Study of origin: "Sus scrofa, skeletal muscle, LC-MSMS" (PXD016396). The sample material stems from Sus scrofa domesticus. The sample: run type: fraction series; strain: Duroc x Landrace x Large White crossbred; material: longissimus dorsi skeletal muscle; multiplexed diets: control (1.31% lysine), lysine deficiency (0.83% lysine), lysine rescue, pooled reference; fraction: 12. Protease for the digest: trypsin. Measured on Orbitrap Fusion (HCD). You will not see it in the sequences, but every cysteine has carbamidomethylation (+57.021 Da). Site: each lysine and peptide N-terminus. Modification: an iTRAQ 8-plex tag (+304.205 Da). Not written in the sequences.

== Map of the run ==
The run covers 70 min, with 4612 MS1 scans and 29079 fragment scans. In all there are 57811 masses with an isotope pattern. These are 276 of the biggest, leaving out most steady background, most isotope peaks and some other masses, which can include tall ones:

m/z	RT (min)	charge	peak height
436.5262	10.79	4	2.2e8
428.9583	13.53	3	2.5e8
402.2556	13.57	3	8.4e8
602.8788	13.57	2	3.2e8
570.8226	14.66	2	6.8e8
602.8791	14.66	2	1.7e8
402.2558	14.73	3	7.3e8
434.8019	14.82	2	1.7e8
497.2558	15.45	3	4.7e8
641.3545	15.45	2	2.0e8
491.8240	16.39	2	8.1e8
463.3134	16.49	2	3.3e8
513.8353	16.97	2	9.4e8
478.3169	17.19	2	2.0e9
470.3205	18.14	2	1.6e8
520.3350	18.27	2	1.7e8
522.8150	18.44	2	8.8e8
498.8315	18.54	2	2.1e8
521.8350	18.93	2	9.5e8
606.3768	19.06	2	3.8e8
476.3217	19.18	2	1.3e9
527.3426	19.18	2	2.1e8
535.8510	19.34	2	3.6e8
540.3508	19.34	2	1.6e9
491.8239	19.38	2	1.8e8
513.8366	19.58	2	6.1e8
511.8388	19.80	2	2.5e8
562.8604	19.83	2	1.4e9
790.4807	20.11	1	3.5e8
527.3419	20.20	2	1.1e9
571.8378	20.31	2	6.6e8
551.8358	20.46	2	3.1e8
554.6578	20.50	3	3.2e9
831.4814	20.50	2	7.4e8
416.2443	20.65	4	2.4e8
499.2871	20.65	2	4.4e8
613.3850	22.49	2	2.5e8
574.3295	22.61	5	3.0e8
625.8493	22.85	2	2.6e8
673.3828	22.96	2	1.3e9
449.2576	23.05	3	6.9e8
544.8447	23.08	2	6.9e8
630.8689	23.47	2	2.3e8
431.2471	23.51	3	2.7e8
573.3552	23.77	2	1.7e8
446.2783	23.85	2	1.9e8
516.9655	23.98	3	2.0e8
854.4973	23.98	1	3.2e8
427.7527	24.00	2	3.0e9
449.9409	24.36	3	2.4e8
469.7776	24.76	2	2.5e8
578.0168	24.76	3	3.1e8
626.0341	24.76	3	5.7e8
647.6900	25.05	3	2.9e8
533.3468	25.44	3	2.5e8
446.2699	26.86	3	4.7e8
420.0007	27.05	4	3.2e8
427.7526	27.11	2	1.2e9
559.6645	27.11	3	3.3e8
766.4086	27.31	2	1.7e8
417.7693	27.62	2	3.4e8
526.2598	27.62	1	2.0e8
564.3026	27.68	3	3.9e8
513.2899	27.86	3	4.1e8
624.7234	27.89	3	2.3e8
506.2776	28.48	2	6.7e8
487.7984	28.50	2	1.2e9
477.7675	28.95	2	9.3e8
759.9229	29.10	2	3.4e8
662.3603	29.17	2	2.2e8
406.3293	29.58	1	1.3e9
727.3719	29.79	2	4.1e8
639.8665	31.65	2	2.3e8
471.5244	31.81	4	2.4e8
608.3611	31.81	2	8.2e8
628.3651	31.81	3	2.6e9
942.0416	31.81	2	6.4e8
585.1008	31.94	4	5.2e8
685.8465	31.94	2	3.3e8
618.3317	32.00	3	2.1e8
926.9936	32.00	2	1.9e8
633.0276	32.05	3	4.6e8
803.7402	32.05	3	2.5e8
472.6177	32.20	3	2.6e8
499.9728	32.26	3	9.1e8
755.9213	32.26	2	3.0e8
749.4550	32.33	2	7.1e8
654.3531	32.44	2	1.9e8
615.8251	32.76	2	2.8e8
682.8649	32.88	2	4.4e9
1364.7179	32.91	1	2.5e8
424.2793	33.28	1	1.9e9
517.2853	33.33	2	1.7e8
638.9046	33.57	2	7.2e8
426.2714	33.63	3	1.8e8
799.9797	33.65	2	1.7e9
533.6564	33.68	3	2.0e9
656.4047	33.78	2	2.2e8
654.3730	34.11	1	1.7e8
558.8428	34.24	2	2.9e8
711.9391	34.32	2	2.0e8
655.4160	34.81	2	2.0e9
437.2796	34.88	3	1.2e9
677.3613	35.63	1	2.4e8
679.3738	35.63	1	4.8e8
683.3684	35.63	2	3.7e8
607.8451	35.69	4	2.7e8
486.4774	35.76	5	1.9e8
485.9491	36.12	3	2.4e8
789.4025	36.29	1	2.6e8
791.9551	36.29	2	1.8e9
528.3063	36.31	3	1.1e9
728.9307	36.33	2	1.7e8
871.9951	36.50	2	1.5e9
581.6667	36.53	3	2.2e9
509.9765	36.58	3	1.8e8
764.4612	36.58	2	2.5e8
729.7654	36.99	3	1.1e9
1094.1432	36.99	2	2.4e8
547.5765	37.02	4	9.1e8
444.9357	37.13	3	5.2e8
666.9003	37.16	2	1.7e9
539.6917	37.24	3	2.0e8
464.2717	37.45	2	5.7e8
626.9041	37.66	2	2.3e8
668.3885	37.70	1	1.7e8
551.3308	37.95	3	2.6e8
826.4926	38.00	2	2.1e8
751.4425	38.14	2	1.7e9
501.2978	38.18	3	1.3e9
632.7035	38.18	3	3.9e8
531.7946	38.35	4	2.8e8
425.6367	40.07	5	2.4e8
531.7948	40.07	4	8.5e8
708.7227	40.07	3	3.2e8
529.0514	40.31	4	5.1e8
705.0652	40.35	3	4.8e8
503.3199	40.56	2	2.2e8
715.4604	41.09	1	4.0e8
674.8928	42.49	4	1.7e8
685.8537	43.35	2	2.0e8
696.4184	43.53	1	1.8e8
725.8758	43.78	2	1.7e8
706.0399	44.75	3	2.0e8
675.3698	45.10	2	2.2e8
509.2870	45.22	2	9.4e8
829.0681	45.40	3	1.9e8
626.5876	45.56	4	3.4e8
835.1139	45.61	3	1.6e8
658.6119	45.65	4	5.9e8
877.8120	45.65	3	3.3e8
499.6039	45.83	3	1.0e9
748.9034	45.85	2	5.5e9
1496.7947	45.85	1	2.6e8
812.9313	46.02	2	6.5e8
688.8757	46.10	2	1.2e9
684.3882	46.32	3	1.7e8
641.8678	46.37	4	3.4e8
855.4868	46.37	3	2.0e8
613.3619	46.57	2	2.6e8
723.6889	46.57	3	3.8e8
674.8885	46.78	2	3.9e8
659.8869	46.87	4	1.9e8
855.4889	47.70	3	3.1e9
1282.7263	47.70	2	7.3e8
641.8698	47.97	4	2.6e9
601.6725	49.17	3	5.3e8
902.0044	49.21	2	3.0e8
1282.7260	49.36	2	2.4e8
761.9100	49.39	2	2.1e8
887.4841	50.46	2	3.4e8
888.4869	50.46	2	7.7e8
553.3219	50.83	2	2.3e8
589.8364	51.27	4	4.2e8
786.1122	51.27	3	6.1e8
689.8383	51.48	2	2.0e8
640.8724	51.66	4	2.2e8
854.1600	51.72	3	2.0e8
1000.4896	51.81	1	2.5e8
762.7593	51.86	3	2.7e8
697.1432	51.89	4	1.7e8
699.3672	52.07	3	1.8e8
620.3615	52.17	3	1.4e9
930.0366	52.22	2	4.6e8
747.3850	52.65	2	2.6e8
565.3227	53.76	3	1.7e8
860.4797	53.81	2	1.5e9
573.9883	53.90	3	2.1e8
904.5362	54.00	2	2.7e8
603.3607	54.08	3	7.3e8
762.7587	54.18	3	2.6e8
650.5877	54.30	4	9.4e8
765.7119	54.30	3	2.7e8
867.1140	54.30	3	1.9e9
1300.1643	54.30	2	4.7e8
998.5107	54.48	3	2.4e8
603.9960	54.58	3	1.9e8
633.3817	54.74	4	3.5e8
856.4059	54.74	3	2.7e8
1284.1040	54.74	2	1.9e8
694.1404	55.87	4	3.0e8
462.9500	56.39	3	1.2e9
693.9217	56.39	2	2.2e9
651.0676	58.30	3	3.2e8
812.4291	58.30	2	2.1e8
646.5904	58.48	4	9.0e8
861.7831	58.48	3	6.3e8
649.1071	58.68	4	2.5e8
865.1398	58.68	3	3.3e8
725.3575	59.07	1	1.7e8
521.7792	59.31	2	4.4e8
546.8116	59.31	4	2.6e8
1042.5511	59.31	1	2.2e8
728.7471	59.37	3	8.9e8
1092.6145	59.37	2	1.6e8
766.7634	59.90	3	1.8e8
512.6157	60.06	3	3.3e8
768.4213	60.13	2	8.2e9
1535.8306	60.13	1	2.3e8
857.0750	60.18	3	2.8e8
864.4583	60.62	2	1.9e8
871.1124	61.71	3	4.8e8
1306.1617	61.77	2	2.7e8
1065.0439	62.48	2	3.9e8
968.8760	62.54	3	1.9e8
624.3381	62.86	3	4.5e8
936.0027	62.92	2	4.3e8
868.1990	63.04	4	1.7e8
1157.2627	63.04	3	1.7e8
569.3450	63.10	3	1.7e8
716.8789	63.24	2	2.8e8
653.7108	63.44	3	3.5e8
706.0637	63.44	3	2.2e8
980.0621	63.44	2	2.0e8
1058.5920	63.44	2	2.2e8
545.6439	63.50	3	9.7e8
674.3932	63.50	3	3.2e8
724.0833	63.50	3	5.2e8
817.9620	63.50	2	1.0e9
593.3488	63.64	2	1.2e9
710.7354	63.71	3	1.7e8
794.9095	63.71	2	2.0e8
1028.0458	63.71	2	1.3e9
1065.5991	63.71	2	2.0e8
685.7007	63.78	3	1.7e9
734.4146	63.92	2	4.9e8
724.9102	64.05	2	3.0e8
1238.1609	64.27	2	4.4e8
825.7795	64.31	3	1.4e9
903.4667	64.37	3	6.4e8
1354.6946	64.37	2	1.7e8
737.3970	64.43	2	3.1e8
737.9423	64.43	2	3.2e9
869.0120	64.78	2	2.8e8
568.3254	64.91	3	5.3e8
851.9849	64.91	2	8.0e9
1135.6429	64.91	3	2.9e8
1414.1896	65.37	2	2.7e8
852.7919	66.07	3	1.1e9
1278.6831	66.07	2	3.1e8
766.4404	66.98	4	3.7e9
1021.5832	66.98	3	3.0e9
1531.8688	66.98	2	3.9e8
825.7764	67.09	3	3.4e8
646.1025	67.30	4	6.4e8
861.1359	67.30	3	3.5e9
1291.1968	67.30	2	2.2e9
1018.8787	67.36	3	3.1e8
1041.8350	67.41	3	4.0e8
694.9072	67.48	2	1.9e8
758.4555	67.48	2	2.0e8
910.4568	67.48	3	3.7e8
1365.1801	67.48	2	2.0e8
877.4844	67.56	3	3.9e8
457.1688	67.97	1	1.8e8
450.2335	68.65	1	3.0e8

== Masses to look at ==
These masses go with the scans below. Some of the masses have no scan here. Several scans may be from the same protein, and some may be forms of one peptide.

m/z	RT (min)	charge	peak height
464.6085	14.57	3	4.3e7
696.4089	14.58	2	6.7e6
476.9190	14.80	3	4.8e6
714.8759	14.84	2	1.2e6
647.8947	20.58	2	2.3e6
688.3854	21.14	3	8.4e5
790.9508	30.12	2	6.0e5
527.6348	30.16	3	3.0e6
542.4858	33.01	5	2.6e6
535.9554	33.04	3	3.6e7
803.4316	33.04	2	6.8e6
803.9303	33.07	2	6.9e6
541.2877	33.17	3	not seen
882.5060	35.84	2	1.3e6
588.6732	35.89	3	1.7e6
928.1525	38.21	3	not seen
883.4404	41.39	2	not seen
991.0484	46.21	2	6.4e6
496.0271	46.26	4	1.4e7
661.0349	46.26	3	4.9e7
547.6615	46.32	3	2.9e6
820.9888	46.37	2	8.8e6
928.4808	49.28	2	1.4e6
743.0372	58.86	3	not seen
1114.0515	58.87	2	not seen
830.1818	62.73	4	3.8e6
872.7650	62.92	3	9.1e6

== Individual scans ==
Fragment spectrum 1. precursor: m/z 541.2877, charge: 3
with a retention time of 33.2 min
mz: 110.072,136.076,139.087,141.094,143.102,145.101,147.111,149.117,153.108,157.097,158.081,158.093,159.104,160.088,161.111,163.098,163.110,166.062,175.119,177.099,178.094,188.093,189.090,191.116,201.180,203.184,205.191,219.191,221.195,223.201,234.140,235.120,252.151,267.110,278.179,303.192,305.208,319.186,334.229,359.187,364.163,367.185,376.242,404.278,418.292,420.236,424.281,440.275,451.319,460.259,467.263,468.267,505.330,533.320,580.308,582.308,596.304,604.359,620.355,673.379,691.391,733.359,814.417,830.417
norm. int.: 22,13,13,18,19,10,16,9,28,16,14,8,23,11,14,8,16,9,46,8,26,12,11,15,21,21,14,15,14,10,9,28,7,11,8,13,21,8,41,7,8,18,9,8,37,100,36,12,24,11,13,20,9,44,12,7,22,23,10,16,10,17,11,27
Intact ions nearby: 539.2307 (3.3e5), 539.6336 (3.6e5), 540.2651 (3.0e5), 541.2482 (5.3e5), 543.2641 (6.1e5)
Annotation: 175.12 is y1 +R; 580.31 is y4 +ELY; 733.36 is y5 +H(+15.99); 367.19 is y5^2+; 830.42 is y6 +P; 420.24 is b1 +D; 533.32 is b2 +I; 604.36 is b3 +A; 691.39 is b4 +S; 158.09 is y1-NH3; 673.38 is b4-H2O; 505.33 is a2; 110.07 is imm. H; 136.08 is imm. Y
Candidates:
1) DIASTPH(+15.99)ELYR (very low, 35%)
2) DIASTP(+15.99)HELYR (very low, 5%)
Same sequence; the site is what is uncertain.
Protein: Collagen alpha-2(VI) chain (A0A480W6C8), if the peptide is right

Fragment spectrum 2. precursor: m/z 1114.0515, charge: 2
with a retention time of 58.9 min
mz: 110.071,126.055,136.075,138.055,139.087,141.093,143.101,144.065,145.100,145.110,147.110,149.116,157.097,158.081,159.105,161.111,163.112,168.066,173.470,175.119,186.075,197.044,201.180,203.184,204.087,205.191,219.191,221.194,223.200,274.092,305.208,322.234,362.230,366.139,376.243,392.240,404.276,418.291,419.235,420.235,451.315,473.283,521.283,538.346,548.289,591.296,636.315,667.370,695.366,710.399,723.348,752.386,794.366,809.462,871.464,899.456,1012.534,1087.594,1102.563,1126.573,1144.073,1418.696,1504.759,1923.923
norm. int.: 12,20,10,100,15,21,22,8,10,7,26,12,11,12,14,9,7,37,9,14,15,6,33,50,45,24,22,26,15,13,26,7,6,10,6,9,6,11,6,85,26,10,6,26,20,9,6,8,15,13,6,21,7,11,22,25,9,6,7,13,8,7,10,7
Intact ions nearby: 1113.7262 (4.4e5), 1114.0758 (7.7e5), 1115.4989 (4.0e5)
Annotation: 175.12 is y1 +R; 473.28 is y4 +VAQ; 1102.56 is y10; 1504.76 is y14; 420.24 is b1 +D; 636.32 is b3 +ES; 723.35 is b4 +S; 392.24 is a1; 521.28 is a2; 136.08 is imm. Y
Candidates:
1) DESSPYAAMLAAQDVAQR (high, 90%)
Protein: Small ribosomal subunit protein uS11 (A0A480LZC2)

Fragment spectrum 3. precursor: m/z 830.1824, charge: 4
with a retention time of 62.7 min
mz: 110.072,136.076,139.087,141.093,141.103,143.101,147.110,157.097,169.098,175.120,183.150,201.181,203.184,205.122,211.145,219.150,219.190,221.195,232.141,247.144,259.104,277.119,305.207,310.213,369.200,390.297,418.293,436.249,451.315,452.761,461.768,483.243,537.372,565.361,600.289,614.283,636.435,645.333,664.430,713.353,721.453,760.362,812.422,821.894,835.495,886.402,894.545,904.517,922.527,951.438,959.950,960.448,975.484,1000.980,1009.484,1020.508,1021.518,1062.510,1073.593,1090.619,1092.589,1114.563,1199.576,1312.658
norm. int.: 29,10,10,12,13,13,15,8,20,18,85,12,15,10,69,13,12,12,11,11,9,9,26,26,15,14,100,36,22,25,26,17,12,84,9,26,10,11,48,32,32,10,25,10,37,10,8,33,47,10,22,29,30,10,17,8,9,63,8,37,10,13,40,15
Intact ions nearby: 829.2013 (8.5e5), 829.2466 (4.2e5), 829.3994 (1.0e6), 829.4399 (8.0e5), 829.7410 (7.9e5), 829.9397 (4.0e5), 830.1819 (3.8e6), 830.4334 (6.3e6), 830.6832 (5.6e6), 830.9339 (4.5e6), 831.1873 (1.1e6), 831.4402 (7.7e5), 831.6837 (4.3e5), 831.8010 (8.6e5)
Annotation: 175.12 is y1 +R; 232.14 is y2 +G; 369.20 is y3 +H; 483.24 is y4 +N; 614.28 is y5 +M; 713.35 is y6 +V; 812.42 is y7 +V; 975.48 is y8 +Y; 1062.51 is y9 +S; 1199.58 is y10 +H; 600.29 is y10^2+; 1312.66 is y11 +L; 821.89 is y14^2+ +NTD; 959.95 is y16^2+ +FE; 1009.48 is y17^2+ +V; 1114.56 is y19^2+ +PI; 418.29 is b1 +I; 565.36 is b2 +F; 664.43 is b3 +V; 721.45 is b4 +G; 835.50 is b5 +N; 922.53 is b6 +S; 1090.62 is b8 +PA; 951.44 is y16-NH3^2+; 1000.98 is y17-NH3^2+; 904.52 is b6-H2O; 1073.59 is b8-NH3; 390.30 is a1; 537.37 is a2; 636.44 is a3; 141.10 is int. PA-CO; 157.10 is int. VG; 169.10 is int. PA; 183.15 is int. PI-CO; 211.15 is int. PI; 219.15 is int. FV-CO; 247.14 is int. FV; 259.10 is int. GNS; 277.12 is int. FE; 310.21 is int. PIV; 110.07 is imm. H; 136.08 is imm. Y; 960.45 is y16^2+ 13C
Candidates:
1) IFVGNSPAPIVFENTDLHSYVVMNHGR (very high, 99%)
Protein: Nidogen-1 (NID1, F1RGY5)

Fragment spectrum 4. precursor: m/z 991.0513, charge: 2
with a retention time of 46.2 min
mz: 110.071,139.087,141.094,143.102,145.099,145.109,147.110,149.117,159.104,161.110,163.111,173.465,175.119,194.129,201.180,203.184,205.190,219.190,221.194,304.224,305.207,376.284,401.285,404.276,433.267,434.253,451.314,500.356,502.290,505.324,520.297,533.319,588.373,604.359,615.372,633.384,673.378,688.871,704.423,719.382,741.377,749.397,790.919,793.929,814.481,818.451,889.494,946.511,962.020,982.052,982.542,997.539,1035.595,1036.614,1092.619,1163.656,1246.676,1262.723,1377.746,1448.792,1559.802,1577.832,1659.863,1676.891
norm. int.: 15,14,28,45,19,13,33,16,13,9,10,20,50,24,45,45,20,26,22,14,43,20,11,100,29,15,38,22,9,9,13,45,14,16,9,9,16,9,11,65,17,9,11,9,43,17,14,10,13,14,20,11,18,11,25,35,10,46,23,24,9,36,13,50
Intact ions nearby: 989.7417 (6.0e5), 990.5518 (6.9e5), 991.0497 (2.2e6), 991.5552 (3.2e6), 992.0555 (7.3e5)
Annotation: 451.31 is y1 +K; 588.37 is y2 +H; 433.27 is b1 +Q; 520.30 is b2 +S; 633.38 is b3 +I; 704.42 is b4 +A; 1246.68 is b9; 502.29 is b2-H2O; 615.37 is b3-H2O; 982.05 is prec-H2O^2+; 982.54 is prec-NH3^2+; 110.07 is imm. H
Candidates:
1) QSIAGLEENFHK (high, 85%)
Protein: Bridging integrator 1 (BIN1, A0A8D0UF45)

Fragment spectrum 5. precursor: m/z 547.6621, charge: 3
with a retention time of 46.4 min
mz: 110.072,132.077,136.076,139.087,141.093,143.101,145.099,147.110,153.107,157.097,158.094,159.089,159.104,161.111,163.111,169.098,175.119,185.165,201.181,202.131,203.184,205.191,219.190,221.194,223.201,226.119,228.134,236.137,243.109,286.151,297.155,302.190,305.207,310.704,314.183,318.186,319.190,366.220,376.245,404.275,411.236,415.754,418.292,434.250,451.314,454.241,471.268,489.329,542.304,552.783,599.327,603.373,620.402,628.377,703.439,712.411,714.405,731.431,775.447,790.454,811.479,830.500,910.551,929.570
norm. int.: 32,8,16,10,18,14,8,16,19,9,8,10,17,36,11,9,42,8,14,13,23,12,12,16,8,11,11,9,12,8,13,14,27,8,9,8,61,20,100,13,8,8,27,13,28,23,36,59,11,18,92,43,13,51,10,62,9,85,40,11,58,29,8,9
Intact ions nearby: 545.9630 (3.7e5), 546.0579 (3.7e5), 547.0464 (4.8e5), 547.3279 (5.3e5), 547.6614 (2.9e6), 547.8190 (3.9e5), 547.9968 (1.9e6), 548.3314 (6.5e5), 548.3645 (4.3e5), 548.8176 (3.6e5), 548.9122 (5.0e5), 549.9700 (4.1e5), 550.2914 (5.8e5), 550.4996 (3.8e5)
Annotation: 175.12 is y1 +R; 471.27 is y5; 236.14 is y5^2+; 542.30 is y6 +A; 599.33 is y7 +G; 712.41 is y8 +L; 811.48 is y9 +V; 910.55 is y10 +V; 376.25 is b1 +A; 489.33 is b2 +I; 603.37 is b3 +N; 731.43 is b4 +Q; 830.50 is b5 +V; 929.57 is b6 +V; 158.09 is y1-NH3; 286.15 is y3-NH3; 454.24 is y5-NH3; 714.41 is b4-NH3; 703.44 is a4; 169.10 is int. AP; 226.12 is int. GAP; 228.13 is int. IN; 243.11 is int. NQ; 297.16 is int. GAPA
Candidates:
1) AINQVVLGAPAGAR (very high, 99%)
Protein: Collagen alpha-2(VI) chain (A0A480W6C8)

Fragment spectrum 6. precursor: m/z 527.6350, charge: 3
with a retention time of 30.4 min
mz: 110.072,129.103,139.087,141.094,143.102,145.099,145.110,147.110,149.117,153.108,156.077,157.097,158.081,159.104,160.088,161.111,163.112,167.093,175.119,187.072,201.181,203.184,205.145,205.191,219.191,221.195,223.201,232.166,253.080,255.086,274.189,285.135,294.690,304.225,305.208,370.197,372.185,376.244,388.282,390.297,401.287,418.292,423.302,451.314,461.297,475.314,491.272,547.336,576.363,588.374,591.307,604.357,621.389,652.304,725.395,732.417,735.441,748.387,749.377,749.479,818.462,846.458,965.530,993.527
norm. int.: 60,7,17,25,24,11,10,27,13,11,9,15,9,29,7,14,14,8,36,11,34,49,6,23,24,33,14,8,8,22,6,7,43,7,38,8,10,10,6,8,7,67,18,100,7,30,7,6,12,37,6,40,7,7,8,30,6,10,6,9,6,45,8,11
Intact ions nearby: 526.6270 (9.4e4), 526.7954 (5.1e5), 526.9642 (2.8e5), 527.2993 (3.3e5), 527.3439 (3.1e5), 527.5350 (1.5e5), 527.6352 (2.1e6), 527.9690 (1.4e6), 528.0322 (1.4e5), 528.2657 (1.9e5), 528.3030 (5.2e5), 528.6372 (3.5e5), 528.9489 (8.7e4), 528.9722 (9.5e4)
Annotation: 451.31 is y1 +K; 588.37 is y2 +H; 294.69 is y2^2+; 735.44 is y3 +F; 418.29 is b1 +L; 475.31 is b2 +G; 604.36 is b3 +E; 732.42 is b4 +Q; 846.46 is b5 +N; 993.53 is b6 +F; 390.30 is a1; 576.36 is a3; 818.46 is a5; 965.53 is a6; 187.07 is int. GE; 285.14 is int. FH; 110.07 is imm. H
Candidates:
1) LGEQNFHK (very high, 99%)
Protein: Collagen alpha-2(VI) chain (A0A480W6C8)

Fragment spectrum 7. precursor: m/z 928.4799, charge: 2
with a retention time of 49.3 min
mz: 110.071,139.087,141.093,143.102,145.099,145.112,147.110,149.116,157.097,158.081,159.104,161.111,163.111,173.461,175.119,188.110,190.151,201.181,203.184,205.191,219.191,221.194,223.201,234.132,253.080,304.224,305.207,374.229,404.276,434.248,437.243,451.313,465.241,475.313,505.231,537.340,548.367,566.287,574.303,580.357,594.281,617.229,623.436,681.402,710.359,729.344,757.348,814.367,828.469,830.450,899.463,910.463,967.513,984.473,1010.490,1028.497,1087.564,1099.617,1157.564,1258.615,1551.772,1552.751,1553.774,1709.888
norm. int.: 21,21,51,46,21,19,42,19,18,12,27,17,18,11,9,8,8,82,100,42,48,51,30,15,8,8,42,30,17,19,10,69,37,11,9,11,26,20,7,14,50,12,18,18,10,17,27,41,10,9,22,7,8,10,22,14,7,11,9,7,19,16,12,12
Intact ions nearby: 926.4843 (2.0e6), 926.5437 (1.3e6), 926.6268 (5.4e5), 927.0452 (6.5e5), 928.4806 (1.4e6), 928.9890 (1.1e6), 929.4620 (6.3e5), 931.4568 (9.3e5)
Annotation: 451.31 is y1 +K; 580.36 is y2 +E; 681.40 is y3 +T; 828.47 is y4 +F; 1099.62 is y7 +GLT; 465.24 is b1 +C; 594.28 is b2 +E; 757.35 is b3 +Y; 814.37 is b4 +G; 1028.50 is b6 +LT; 1010.49 is b6-H2O; 1157.56 is b7-H2O; 1258.62 is b8-H2O; 437.24 is a1; 566.29 is a2; 729.34 is a3
Candidates:
1) CEYGLTFTEK (very high, 99%)
Protein: Non-selective voltage-gated ion channel VDAC2 (VDAC2, Q9MZ15)

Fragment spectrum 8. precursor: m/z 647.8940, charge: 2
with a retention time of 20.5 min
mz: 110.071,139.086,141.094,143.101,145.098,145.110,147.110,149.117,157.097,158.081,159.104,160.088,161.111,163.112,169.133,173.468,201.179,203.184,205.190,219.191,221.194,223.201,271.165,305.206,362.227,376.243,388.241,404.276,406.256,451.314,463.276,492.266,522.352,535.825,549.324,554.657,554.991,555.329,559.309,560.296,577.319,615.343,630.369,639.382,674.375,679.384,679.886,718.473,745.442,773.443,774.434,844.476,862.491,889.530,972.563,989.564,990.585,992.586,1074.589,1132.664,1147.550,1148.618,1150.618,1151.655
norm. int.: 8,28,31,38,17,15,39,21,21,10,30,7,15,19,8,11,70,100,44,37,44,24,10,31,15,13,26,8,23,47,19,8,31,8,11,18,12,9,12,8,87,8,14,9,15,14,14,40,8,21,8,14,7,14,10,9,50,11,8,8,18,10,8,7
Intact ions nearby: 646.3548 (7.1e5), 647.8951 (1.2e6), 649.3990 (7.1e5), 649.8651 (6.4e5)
Annotation: 451.31 is y1 +K; 522.35 is y2 +A; 718.47 is y4 +PV; 889.53 is y6 +GN; 406.26 is b1 +T; 463.28 is b2 +G; 577.32 is b3 +N; 674.38 is b4 +P; 773.44 is b5 +V; 844.48 is b6 +A; 559.31 is b3-H2O; 560.30 is b3-NH3; 549.32 is a3; 745.44 is a5; 639.38 is prec-NH3^2+
Candidates:
1) TGNPVAK (very high, 99%)
Protein: Talin 2 (TLN2, A0A8D1AWZ4)

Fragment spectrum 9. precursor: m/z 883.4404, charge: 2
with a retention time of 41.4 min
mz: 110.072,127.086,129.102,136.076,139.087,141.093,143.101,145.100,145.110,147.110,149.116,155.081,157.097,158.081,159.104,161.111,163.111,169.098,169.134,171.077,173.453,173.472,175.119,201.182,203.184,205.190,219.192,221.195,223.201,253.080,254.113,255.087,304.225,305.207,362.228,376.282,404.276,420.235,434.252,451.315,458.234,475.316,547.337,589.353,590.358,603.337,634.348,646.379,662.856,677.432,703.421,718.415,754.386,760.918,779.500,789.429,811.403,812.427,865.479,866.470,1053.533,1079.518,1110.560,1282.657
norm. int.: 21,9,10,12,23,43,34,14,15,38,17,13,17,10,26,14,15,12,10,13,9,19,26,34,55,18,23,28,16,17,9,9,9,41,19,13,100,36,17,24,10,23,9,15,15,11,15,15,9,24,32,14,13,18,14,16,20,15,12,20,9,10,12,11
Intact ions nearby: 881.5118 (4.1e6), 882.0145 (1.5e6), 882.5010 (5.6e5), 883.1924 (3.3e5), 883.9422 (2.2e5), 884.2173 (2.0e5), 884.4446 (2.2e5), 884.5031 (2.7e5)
Annotation: none made
Candidates: no reliable match

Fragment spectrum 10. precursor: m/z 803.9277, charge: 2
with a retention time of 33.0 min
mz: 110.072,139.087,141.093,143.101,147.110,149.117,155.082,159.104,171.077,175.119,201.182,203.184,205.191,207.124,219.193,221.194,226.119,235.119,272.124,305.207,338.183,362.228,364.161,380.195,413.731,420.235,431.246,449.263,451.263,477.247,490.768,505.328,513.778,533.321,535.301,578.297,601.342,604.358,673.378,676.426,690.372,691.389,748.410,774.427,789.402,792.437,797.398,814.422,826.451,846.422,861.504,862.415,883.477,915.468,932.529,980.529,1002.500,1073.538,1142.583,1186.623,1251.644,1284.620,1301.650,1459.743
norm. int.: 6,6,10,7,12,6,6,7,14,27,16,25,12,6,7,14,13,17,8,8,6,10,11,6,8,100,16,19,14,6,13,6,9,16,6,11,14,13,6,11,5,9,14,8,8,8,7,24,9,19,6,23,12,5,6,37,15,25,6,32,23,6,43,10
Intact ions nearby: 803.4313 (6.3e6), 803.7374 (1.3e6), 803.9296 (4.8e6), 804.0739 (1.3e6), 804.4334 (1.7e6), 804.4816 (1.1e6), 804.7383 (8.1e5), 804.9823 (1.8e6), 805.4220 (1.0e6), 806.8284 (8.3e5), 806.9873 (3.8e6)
Annotation: 175.12 is y1 +R; 338.18 is y2 +Y; 451.26 is y3 +L; 814.42 is y6 +PHE; 915.47 is y7 +T; 1002.50 is y8 +S; 1073.54 is y9 +A; 1186.62 is y10 +I; 420.24 is b1 +D; 533.32 is b2 +I; 604.36 is b3 +A; 691.39 is b4 +S; 792.44 is b5 +T; 513.78 is b7^2+ +PH; 578.30 is b8^2+ +E; 797.40 is y6-NH3; 673.38 is b4-H2O; 774.43 is b5-H2O; 505.33 is a2; 364.16 is int. PHE; 380.20 is int. HEL; 477.25 is int. PHEL; 110.07 is imm. H
Candidates:
1) DIASTPHELYR with an M+1 precursor (very high, 99%)
Protein: Collagen alpha-2(VI) chain (A0A480W6C8)

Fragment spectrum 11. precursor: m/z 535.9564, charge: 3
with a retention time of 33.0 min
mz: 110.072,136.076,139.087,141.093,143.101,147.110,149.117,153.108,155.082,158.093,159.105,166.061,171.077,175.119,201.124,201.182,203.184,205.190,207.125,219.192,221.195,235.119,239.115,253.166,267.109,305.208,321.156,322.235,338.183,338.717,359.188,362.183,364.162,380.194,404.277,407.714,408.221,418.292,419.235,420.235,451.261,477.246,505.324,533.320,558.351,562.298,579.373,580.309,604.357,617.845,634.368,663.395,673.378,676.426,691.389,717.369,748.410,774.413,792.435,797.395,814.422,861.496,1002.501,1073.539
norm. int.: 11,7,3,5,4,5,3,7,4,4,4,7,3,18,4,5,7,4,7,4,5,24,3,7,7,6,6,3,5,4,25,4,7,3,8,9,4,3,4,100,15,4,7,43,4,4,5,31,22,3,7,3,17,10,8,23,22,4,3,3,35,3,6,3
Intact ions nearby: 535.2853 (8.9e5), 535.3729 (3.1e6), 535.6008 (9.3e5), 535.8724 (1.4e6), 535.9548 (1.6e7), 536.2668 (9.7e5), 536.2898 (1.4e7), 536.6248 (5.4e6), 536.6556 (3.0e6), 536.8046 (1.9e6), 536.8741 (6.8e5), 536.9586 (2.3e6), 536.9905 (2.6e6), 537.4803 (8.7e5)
Annotation: 175.12 is y1 +R; 338.18 is y2 +Y; 580.31 is y4 +EL; 717.37 is y5 +H; 359.19 is y5^2+; 814.42 is y6 +P; 407.71 is y6^2+; 1002.50 is y8 +ST; 1073.54 is y9 +A; 420.24 is b1 +D; 533.32 is b2 +I; 604.36 is b3 +A; 691.39 is b4 +S; 792.44 is b5 +T; 158.09 is y1-NH3; 321.16 is y2-NH3; 562.30 is y4-H2O; 797.40 is y6-NH3; 673.38 is b4-H2O; 505.32 is a2; 663.40 is a4; 207.13 is int. PH-CO; 235.12 is int. PH; 239.12 is int. HE-CO; 267.11 is int. HE; 362.18 is int. HEL-H2O; 364.16 is int. PHE; 380.19 is int. HEL; 477.25 is int. PHEL; 110.07 is imm. H; 136.08 is imm. Y
Candidates:
1) DIASTPHELYR (very high, 99%)
Protein: Collagen alpha-2(VI) chain (A0A480W6C8)

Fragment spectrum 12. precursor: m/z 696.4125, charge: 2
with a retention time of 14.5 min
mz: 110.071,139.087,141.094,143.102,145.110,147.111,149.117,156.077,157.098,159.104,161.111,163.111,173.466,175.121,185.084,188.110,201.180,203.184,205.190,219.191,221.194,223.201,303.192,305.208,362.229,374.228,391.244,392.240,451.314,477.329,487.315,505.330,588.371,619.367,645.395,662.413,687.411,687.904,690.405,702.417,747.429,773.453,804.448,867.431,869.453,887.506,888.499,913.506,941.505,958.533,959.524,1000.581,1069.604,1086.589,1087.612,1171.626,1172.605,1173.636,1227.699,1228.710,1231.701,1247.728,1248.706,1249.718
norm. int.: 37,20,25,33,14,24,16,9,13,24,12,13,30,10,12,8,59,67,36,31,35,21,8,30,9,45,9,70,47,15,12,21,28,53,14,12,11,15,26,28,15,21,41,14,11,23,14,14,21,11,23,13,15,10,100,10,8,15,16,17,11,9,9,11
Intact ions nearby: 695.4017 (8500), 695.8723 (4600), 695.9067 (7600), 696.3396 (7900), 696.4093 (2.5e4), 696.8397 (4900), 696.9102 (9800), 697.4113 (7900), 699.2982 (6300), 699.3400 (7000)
Annotation: 451.31 is y1 +K; 588.37 is y2 +H; 645.40 is y3 +G; 702.42 is y4 +G; 773.45 is y5 +A; 1000.58 is y7 +IN; 392.24 is b1 +S; 505.33 is b2 +I; 619.37 is b3 +N; 690.41 is b4 +A; 747.43 is b5 +G; 804.45 is b6 +G; 941.51 is b7 +H; 487.32 is b2-H2O; 477.33 is a2; 662.41 is a4; 913.51 is a7; 687.41 is prec-H2O^2+; 687.90 is prec-NH3^2+; 110.07 is imm. H
Candidates:
1) SINAGGHK (very high, 99%)
Protein: Non-selective voltage-gated ion channel VDAC2 (VDAC2, Q9MZ15)

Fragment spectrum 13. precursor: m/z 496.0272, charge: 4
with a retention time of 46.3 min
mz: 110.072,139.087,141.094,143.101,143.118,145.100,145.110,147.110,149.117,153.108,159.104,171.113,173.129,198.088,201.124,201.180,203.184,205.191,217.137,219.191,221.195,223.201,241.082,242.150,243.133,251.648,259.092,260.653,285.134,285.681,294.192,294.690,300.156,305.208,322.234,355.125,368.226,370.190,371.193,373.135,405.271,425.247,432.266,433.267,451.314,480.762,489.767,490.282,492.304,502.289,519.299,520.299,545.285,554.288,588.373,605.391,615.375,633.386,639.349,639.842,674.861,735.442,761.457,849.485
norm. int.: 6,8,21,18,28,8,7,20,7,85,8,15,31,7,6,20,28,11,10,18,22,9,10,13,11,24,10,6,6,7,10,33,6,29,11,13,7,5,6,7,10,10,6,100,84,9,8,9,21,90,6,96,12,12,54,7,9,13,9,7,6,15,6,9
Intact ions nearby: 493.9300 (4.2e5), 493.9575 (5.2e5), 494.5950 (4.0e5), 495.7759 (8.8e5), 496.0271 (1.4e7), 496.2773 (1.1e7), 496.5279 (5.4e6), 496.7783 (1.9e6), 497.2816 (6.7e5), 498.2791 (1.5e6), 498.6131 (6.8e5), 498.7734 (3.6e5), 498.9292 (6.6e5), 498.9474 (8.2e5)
The same neutral mass as scan 4, in a different charge state and at about the same time. Recurring here: that scan's b1, b2, b3, y1 and y2.
Annotation: 451.31 is y1 +K; 588.37 is y2 +H; 294.69 is y2^2+; 735.44 is y3 +F; 368.23 is y3^2+; 849.49 is y4 +N; 425.25 is y4^2+; 489.77 is y5^2+ +E; 554.29 is y6^2+ +E; 639.35 is y8^2+ +GL; 674.86 is y9^2+ +A; 433.27 is b1 +Q; 520.30 is b2 +S; 633.39 is b3 +I; 480.76 is y5-H2O^2+; 545.29 is y6-H2O^2+; 502.29 is b2-H2O; 615.38 is b3-H2O; 405.27 is a1; 492.30 is a2; 605.39 is a3; 143.12 is int. GL-CO; 171.11 is int. GL; 173.13 is int. SI-CO; 201.12 is int. SI; 241.08 is int. EE-H2O; 242.15 is int. IAG; 243.13 is int. LE; 259.09 is int. EE; 285.13 is int. FH; 300.16 is int. GLE; 355.13 is int. EEN-H2O; 371.19 is int. AGLE; 373.14 is int. EEN; 110.07 is imm. H
Candidates:
1) QSIAGLEENFHK (very high, 99%)
Protein: Bridging integrator 1 (BIN1, A0A8D0UF45)

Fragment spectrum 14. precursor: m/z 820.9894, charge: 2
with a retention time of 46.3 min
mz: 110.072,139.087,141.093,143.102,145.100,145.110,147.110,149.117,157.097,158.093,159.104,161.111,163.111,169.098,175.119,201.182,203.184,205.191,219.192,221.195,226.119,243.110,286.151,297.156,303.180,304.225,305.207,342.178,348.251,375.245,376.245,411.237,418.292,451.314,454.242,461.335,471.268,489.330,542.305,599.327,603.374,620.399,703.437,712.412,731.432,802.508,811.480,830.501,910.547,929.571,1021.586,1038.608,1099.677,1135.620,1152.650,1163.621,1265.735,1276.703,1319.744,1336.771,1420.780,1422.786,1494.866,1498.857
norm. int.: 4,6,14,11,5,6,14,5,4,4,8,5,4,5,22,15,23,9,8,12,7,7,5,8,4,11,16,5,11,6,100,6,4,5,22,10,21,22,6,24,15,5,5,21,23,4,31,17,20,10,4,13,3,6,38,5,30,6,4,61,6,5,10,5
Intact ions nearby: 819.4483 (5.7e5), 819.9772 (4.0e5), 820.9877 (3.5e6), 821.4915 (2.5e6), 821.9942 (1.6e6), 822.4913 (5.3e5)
Same neutral mass as scan 5, in a different charge state and at about the same time. Recurring here: that scan's b6, y1, y5, y6, y7, y8, y9 and y10.
Annotation: 175.12 is y1 +R; 303.18 is y3 +GA; 471.27 is y5 +PA; 542.31 is y6 +A; 599.33 is y7 +G; 712.41 is y8 +L; 811.48 is y9 +V; 910.55 is y10 +V; 1038.61 is y11 +Q; 1152.65 is y12 +N; 1265.74 is y13 +I; 489.33 is b2 +AI; 603.37 is b3 +N; 731.43 is b4 +Q; 830.50 is b5 +V; 929.57 is b6 +V; 1099.68 is b8 +LG; 158.09 is y1-NH3; 286.15 is y3-NH3; 454.24 is y5-NH3; 1021.59 is y11-NH3; 1135.62 is y12-NH3; 461.34 is a2; 703.44 is a4; 802.51 is a5; 169.10 is int. AP; 226.12 is int. GAP; 243.11 is int. NQ; 297.16 is int. GAPA; 342.18 is int. NQV
Candidates:
1) AINQVVLGAPAGAR (very high, 99%)
Protein: Collagen alpha-2(VI) chain (A0A480W6C8)

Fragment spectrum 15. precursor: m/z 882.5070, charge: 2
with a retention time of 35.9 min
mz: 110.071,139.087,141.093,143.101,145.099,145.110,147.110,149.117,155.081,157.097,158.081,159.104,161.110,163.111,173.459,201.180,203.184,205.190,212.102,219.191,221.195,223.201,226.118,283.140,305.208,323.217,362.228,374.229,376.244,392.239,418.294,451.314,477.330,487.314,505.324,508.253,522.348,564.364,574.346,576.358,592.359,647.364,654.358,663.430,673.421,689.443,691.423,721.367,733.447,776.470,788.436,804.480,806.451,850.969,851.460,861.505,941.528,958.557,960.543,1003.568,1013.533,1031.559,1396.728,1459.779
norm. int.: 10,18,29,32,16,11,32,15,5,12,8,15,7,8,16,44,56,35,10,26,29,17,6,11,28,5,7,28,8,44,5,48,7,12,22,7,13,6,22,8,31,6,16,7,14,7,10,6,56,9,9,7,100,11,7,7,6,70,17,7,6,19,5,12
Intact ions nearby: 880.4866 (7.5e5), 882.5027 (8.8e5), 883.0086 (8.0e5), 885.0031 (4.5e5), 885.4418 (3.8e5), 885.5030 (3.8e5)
Annotation: 451.31 is y1 +K; 522.35 is y2 +A; 733.45 is y4 +PN; 804.48 is y5 +A; 861.51 is y6 +G; 958.56 is y7 +P; 392.24 is b1 +S; 505.32 is b2 +L; 592.36 is b3 +S; 691.42 is b4 +V; 806.45 is b5 +D; 1031.56 is b8 +PGA; 941.53 is y7-NH3; 487.31 is b2-H2O; 574.35 is b3-H2O; 673.42 is b4-H2O; 788.44 is b5-H2O; 477.33 is a2; 564.36 is a3; 663.43 is a4; 1003.57 is a8; 155.08 is int. PG; 212.10 is int. PN; 226.12 is int. PGA; 283.14 is int. APN; 305.21 is intact tag
Candidates:
1) SLSVDPGAPNAK (very high, 99%)
Protein: Talin 2 (TLN2, A0A8D1AWZ4)

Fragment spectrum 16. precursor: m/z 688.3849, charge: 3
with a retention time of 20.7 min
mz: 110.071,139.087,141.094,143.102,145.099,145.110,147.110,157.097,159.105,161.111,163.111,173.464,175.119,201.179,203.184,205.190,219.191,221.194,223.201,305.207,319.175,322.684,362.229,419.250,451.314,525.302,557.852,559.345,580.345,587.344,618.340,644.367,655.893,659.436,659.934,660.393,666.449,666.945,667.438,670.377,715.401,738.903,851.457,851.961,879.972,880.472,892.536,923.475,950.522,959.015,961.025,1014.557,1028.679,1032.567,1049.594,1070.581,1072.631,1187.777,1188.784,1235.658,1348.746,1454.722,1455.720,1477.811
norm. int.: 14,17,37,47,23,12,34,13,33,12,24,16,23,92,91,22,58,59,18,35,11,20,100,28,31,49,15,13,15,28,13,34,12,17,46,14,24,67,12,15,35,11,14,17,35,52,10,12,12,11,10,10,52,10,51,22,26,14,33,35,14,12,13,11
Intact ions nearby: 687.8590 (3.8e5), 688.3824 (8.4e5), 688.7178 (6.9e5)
Annotation: 175.12 is y1 +R; 319.18 is y3 +GS; 1049.59 is y7; 525.30 is y7^2+; 1235.66 is y9 +GE; 618.34 is y9^2+; 1348.75 is y10 +L; 738.90 is y12^2+ +GA; 851.46 is y14^2+ +PQ; 362.23 is b1 +G; 587.34 is b3 +PQ; 644.37 is b4 +G; 715.40 is b5 +A; 1014.56 is b8 +LGE; 1032.57 is y7-NH3; 559.35 is a3; 851.96 is y14^2+ 13C
Candidates:
1) GPQGALGEP(+15.99)GKQGSR (moderate, 70%)
Protein: Collagen alpha-2(VI) chain (A0A480W6C8), if the peptide is right

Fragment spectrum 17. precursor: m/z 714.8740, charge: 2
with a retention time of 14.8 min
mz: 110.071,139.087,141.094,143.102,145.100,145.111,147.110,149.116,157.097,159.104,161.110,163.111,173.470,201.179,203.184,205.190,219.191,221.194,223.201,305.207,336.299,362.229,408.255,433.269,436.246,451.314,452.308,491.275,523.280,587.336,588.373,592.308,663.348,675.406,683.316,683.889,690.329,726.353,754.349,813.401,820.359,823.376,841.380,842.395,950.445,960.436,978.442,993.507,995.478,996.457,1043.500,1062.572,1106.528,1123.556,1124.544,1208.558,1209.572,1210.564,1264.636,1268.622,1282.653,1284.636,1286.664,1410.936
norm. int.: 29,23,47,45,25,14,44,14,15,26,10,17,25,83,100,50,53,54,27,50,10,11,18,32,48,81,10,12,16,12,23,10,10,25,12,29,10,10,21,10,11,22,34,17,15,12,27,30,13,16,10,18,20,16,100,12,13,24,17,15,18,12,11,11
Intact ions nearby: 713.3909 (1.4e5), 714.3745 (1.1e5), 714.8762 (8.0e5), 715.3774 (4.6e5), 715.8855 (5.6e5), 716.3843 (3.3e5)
Annotation: 451.31 is y1 +K; 588.37 is y2 +H; 675.41 is y3 +S; 993.51 is y6 +SCA; 436.25 is b1 +M; 523.28 is b2 +S; 683.32 is b3 +C; 754.35 is b4 +A; 841.38 is b5 +S; 978.44 is b6 +H; 823.38 is b5-H2O; 960.44 is b6-H2O; 408.26 is a1; 726.35 is a4; 950.45 is a6; 110.07 is imm. H
Candidates:
1) MSCASHK (very high, 99%)
Protein: Aldo-keto reductase family 1 member B1 (AKR1B1, P80276)

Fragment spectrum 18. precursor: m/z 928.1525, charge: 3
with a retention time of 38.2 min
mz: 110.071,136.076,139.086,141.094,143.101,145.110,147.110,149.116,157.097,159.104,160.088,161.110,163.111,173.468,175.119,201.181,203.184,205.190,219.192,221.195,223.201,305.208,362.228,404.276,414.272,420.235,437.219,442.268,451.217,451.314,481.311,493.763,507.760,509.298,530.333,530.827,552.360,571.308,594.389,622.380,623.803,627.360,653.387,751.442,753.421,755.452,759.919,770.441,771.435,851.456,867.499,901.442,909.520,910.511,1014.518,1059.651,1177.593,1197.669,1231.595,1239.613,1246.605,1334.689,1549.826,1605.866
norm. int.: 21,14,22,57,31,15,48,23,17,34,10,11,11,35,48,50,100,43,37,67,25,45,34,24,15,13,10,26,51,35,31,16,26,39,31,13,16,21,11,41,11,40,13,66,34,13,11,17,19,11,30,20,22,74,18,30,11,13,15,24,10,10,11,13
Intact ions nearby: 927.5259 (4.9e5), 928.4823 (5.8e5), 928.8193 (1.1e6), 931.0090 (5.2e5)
Annotation: 175.12 is y1 +R; 627.36 is y5; 1059.65 is y6 +K; 530.33 is y6^2+; 1334.69 is y8 +CD; 759.92 is y10^2+ +IA; 1605.87 is y11 +S; 442.27 is b1 +H; 571.31 is b2 +E; 901.44 is b5 +SEN; 451.22 is b5^2+; 1014.52 is b6 +L; 507.76 is b6^2+; 1177.59 is b7 +Y; 1246.61 is b8-H2O; 623.80 is b8-H2O^2+; 414.27 is a1; 110.07 is imm. H; 136.08 is imm. Y
Candidates:
1) HESENLYSIACDKPQQVR (very high, 99%)
Protein: Collagen alpha-2(VI) chain (A0A480W6C8)

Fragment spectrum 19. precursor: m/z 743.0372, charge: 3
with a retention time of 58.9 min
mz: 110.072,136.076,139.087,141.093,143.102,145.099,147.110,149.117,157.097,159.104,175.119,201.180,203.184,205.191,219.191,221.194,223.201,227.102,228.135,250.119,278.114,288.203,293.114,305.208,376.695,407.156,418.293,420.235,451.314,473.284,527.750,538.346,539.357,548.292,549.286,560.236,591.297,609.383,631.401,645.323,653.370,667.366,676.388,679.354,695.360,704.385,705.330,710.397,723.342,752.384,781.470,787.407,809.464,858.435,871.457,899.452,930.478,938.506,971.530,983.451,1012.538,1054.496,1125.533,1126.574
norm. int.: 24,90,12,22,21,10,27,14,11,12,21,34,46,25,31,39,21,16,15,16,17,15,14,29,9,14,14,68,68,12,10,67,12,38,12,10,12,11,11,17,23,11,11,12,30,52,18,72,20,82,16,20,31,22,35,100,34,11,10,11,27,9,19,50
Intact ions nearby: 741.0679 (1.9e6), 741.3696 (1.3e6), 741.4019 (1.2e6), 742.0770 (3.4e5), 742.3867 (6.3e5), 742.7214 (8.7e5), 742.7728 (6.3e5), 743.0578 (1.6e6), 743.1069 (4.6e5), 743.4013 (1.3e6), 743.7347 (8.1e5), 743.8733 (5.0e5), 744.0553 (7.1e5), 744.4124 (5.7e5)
Same neutral mass as scan 2, in a different charge state and at about the same time. Shared peaks include scan 2's b1, b4, y1 and y4.
Annotation: 175.12 is y1 +R; 473.28 is y4 +VAQ; 787.41 is y7 +AQD; 858.44 is y8 +A; 971.53 is y9 +L; 420.24 is b1 +D; 549.29 is b2 +E; 723.34 is b4 +SS; 983.45 is b6 +PY; 1054.50 is b7 +A; 1125.53 is b8 +A; 695.36 is y13-H2O^2+; 705.33 is b4-H2O; 136.08 is imm. Y
Candidates:
1) DESSPYAAMLAAQDVAQR (very high, 99%)
Protein: Small ribosomal subunit protein uS11 (A0A480LZC2)

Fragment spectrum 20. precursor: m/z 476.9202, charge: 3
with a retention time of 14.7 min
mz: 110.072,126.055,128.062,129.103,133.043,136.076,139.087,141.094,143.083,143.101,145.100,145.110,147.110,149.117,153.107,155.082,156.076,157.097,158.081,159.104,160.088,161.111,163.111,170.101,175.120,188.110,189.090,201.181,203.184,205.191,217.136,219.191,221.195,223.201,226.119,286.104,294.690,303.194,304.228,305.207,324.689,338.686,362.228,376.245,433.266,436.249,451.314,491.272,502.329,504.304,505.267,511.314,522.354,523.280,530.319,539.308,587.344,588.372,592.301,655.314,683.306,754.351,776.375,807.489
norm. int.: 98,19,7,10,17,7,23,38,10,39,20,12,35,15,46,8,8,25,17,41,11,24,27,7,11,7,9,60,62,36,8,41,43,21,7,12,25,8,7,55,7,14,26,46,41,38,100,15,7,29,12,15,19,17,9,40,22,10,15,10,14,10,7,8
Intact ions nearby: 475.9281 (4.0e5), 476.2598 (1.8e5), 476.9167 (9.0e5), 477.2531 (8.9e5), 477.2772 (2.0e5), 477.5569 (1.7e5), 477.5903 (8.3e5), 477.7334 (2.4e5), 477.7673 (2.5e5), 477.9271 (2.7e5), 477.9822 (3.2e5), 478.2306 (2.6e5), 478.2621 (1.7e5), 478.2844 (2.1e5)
The same neutral mass as scan 17, at another charge and at about the same time. Recurring here: scan 17's b1, b2, b3, b4, y1 and y2.
Annotation: 451.31 is y1 +K; 588.37 is y2 +H; 294.69 is y2^2+; 436.25 is b1 +M; 523.28 is b2 +S; 683.31 is b3 +C; 754.35 is b4 +A; 505.27 is b2-H2O; 655.31 is a3; 110.07 is imm. H; 133.04 is imm. C(cam); 305.21 is intact tag
Candidates:
1) MSCASHK (very high, 98%)
Protein: Aldo-keto reductase family 1 member B1 (AKR1B1, P80276)

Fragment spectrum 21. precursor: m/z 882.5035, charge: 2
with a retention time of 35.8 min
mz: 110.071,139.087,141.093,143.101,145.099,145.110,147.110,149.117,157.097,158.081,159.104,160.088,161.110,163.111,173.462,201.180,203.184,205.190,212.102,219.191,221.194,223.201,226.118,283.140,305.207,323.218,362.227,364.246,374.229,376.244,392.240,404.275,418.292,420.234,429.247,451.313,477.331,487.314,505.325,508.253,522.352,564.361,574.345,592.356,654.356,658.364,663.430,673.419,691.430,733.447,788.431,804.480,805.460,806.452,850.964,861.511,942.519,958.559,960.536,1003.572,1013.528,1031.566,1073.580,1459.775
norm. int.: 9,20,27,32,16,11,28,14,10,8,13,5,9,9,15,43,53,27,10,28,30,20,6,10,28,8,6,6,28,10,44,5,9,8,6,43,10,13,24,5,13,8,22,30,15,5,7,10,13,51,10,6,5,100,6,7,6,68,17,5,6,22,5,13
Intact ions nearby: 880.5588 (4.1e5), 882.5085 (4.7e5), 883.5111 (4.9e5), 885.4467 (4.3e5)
The same precursor as scan 15 and at about the same time. Shared peaks include scan 15's b5, b8, y1, y2, y4, y5, y6 and y7.
Annotation: 451.31 is y1 +K; 522.35 is y2 +A; 733.45 is y4 +PN; 804.48 is y5 +A; 861.51 is y6 +G; 958.56 is y7 +P; 1073.58 is y8 +D; 392.24 is b1 +S; 505.33 is b2 +L; 592.36 is b3 +S; 691.43 is b4 +V; 806.45 is b5 +D; 960.54 is b7 +PG; 1031.57 is b8 +A; 487.31 is b2-H2O; 574.35 is b3-H2O; 673.42 is b4-H2O; 788.43 is b5-H2O; 942.52 is b7-H2O; 364.25 is a1; 477.33 is a2; 564.36 is a3; 663.43 is a4; 1003.57 is a8; 212.10 is int. PN; 226.12 is int. PGA; 283.14 is int. APN
Candidates:
1) SLSVDPGAPNAK (very high, 99%)
Protein: Talin 2 (TLN2, A0A8D1AWZ4)

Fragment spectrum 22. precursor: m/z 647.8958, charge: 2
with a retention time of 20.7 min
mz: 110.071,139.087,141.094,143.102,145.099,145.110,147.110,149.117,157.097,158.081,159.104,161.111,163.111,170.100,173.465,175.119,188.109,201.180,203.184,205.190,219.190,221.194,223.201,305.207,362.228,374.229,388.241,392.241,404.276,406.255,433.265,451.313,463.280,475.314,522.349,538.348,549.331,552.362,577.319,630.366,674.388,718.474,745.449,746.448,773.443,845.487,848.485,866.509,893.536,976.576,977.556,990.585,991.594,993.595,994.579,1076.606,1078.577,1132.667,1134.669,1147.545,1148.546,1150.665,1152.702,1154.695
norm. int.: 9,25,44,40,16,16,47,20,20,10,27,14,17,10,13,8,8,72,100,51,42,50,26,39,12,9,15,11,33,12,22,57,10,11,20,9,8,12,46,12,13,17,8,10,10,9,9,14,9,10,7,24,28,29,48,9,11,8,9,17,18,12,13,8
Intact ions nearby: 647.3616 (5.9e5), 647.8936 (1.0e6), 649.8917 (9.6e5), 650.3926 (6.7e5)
The same precursor as scan 8 and at about the same time. Shared peaks include scan 8's b1, b2, b3, b4, b5, y1, y2 and y4.
Annotation: 451.31 is y1 +K; 522.35 is y2 +A; 718.47 is y4 +PV; 406.26 is b1 +T; 463.28 is b2 +G; 577.32 is b3 +N; 674.39 is b4 +P; 773.44 is b5 +V; 549.33 is a3; 745.45 is a5
Candidates:
1) TGNPVAK (high, 90%)
Protein: Talin 2 (TLN2, A0A8D1AWZ4)

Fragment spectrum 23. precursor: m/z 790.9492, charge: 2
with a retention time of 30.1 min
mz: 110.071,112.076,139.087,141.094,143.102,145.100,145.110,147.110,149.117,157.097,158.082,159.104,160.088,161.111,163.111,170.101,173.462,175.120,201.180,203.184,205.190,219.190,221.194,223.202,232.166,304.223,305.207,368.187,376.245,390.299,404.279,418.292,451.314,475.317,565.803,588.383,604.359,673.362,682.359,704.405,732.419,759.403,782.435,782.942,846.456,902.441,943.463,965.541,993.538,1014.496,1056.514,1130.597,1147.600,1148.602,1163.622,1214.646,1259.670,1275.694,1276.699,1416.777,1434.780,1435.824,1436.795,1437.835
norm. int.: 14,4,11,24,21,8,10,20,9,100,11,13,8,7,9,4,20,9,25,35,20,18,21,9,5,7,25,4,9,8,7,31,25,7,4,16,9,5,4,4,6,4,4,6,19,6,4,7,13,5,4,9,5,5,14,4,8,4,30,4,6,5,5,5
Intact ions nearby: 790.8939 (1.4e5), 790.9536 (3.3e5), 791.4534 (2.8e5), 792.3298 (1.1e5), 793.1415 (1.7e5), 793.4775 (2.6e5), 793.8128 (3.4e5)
The same neutral mass as scan 6, at another charge and at about the same time. Shared peaks include that scan's b1, b2, b3, b4, b5, b6, y1 and y2.
Annotation: 451.31 is y1 +K; 588.38 is y2 +H; 1163.62 is y7; 418.29 is b1 +L; 475.32 is b2 +G; 604.36 is b3 +E; 732.42 is b4 +Q; 846.46 is b5 +N; 993.54 is b6 +F; 1130.60 is b7 +H; 565.80 is b7^2+; 390.30 is a1; 965.54 is a6; 782.44 is prec-NH3^2+; 110.07 is imm. H; 782.94 is prec-NH3^2+ 13C
Candidates:
1) LGEQNFHK (very high, 99%)
Protein: Collagen alpha-2(VI) chain (A0A480W6C8)

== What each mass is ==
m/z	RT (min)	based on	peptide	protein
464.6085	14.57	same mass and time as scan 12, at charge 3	SINAGGHK	VDAC2
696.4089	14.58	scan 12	SINAGGHK	VDAC2
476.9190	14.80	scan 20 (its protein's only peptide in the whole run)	MSCASHK	AKR1B1 (rests on one peptide)
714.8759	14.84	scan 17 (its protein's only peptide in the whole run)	MSCASHK	AKR1B1 (rests on one peptide)
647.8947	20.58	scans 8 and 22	TGNPVAK	TLN2
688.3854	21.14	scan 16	GPQGALGEP(+15.99)GKQGSR (uncertain)	Collagen alpha-2(VI) chain (A0A480W6C8), if the peptide is right
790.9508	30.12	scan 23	LGEQNFHK	Collagen alpha-2(VI) chain (A0A480W6C8)
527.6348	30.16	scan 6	LGEQNFHK	Collagen alpha-2(VI) chain (A0A480W6C8)
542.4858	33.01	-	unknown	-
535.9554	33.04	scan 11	DIASTPHELYR	Collagen alpha-2(VI) chain (A0A480W6C8)
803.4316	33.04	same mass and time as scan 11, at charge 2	DIASTPHELYR	Collagen alpha-2(VI) chain (A0A480W6C8)
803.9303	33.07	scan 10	DIASTPHELYR with an M+1 precursor	Collagen alpha-2(VI) chain (A0A480W6C8)
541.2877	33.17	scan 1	DIASTPH(+15.99)ELYR (only a guess)	Collagen alpha-2(VI) chain (A0A480W6C8), if the peptide is right
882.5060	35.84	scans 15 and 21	SLSVDPGAPNAK	TLN2
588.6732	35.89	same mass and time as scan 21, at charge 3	SLSVDPGAPNAK	TLN2
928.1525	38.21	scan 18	HESENLYSIACDKPQQVR	Collagen alpha-2(VI) chain (A0A480W6C8)
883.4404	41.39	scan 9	unknown	-
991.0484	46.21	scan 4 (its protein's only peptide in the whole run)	QSIAGLEENFHK	BIN1 (rests on one peptide)
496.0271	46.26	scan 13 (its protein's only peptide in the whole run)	QSIAGLEENFHK	BIN1 (rests on one peptide)
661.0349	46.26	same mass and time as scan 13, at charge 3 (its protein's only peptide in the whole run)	QSIAGLEENFHK	BIN1 (rests on one peptide)
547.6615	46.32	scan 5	AINQVVLGAPAGAR	Collagen alpha-2(VI) chain (A0A480W6C8)
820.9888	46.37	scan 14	AINQVVLGAPAGAR	Collagen alpha-2(VI) chain (A0A480W6C8)
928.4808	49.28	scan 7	CEYGLTFTEK	VDAC2
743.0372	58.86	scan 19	DESSPYAAMLAAQDVAQR	Small ribosomal subunit protein uS11 (A0A480LZC2)
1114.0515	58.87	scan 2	DESSPYAAMLAAQDVAQR	Small ribosomal subunit protein uS11 (A0A480LZC2)
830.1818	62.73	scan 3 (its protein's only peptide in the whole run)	IFVGNSPAPIVFENTDLHSYVVMNHGR	NID1 (rests on one peptide)
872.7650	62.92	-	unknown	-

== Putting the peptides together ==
- Scans 5, 6, 10, 11, 14, 18 and 23: 4 peptides of Collagen alpha-2(VI) chain (A0A480W6C8). These scans cover residues 211-221, 775-792, 852-859 and 932-945 of its 1027 residues. Scans 1 and 16 may belong here too.
- Scans 7 and 12: 2 peptides of Non-selective voltage-gated ion channel VDAC2 (VDAC2, Q9MZ15). These scans cover residues 76-85 and 278-285 of its 294 residues.
- Scans 8, 15, 21 and 22: 2 peptides of Talin 2 (TLN2, A0A8D1AWZ4). These scans cover residues 1323-1334 and 1518-1524 of its 2542 residues.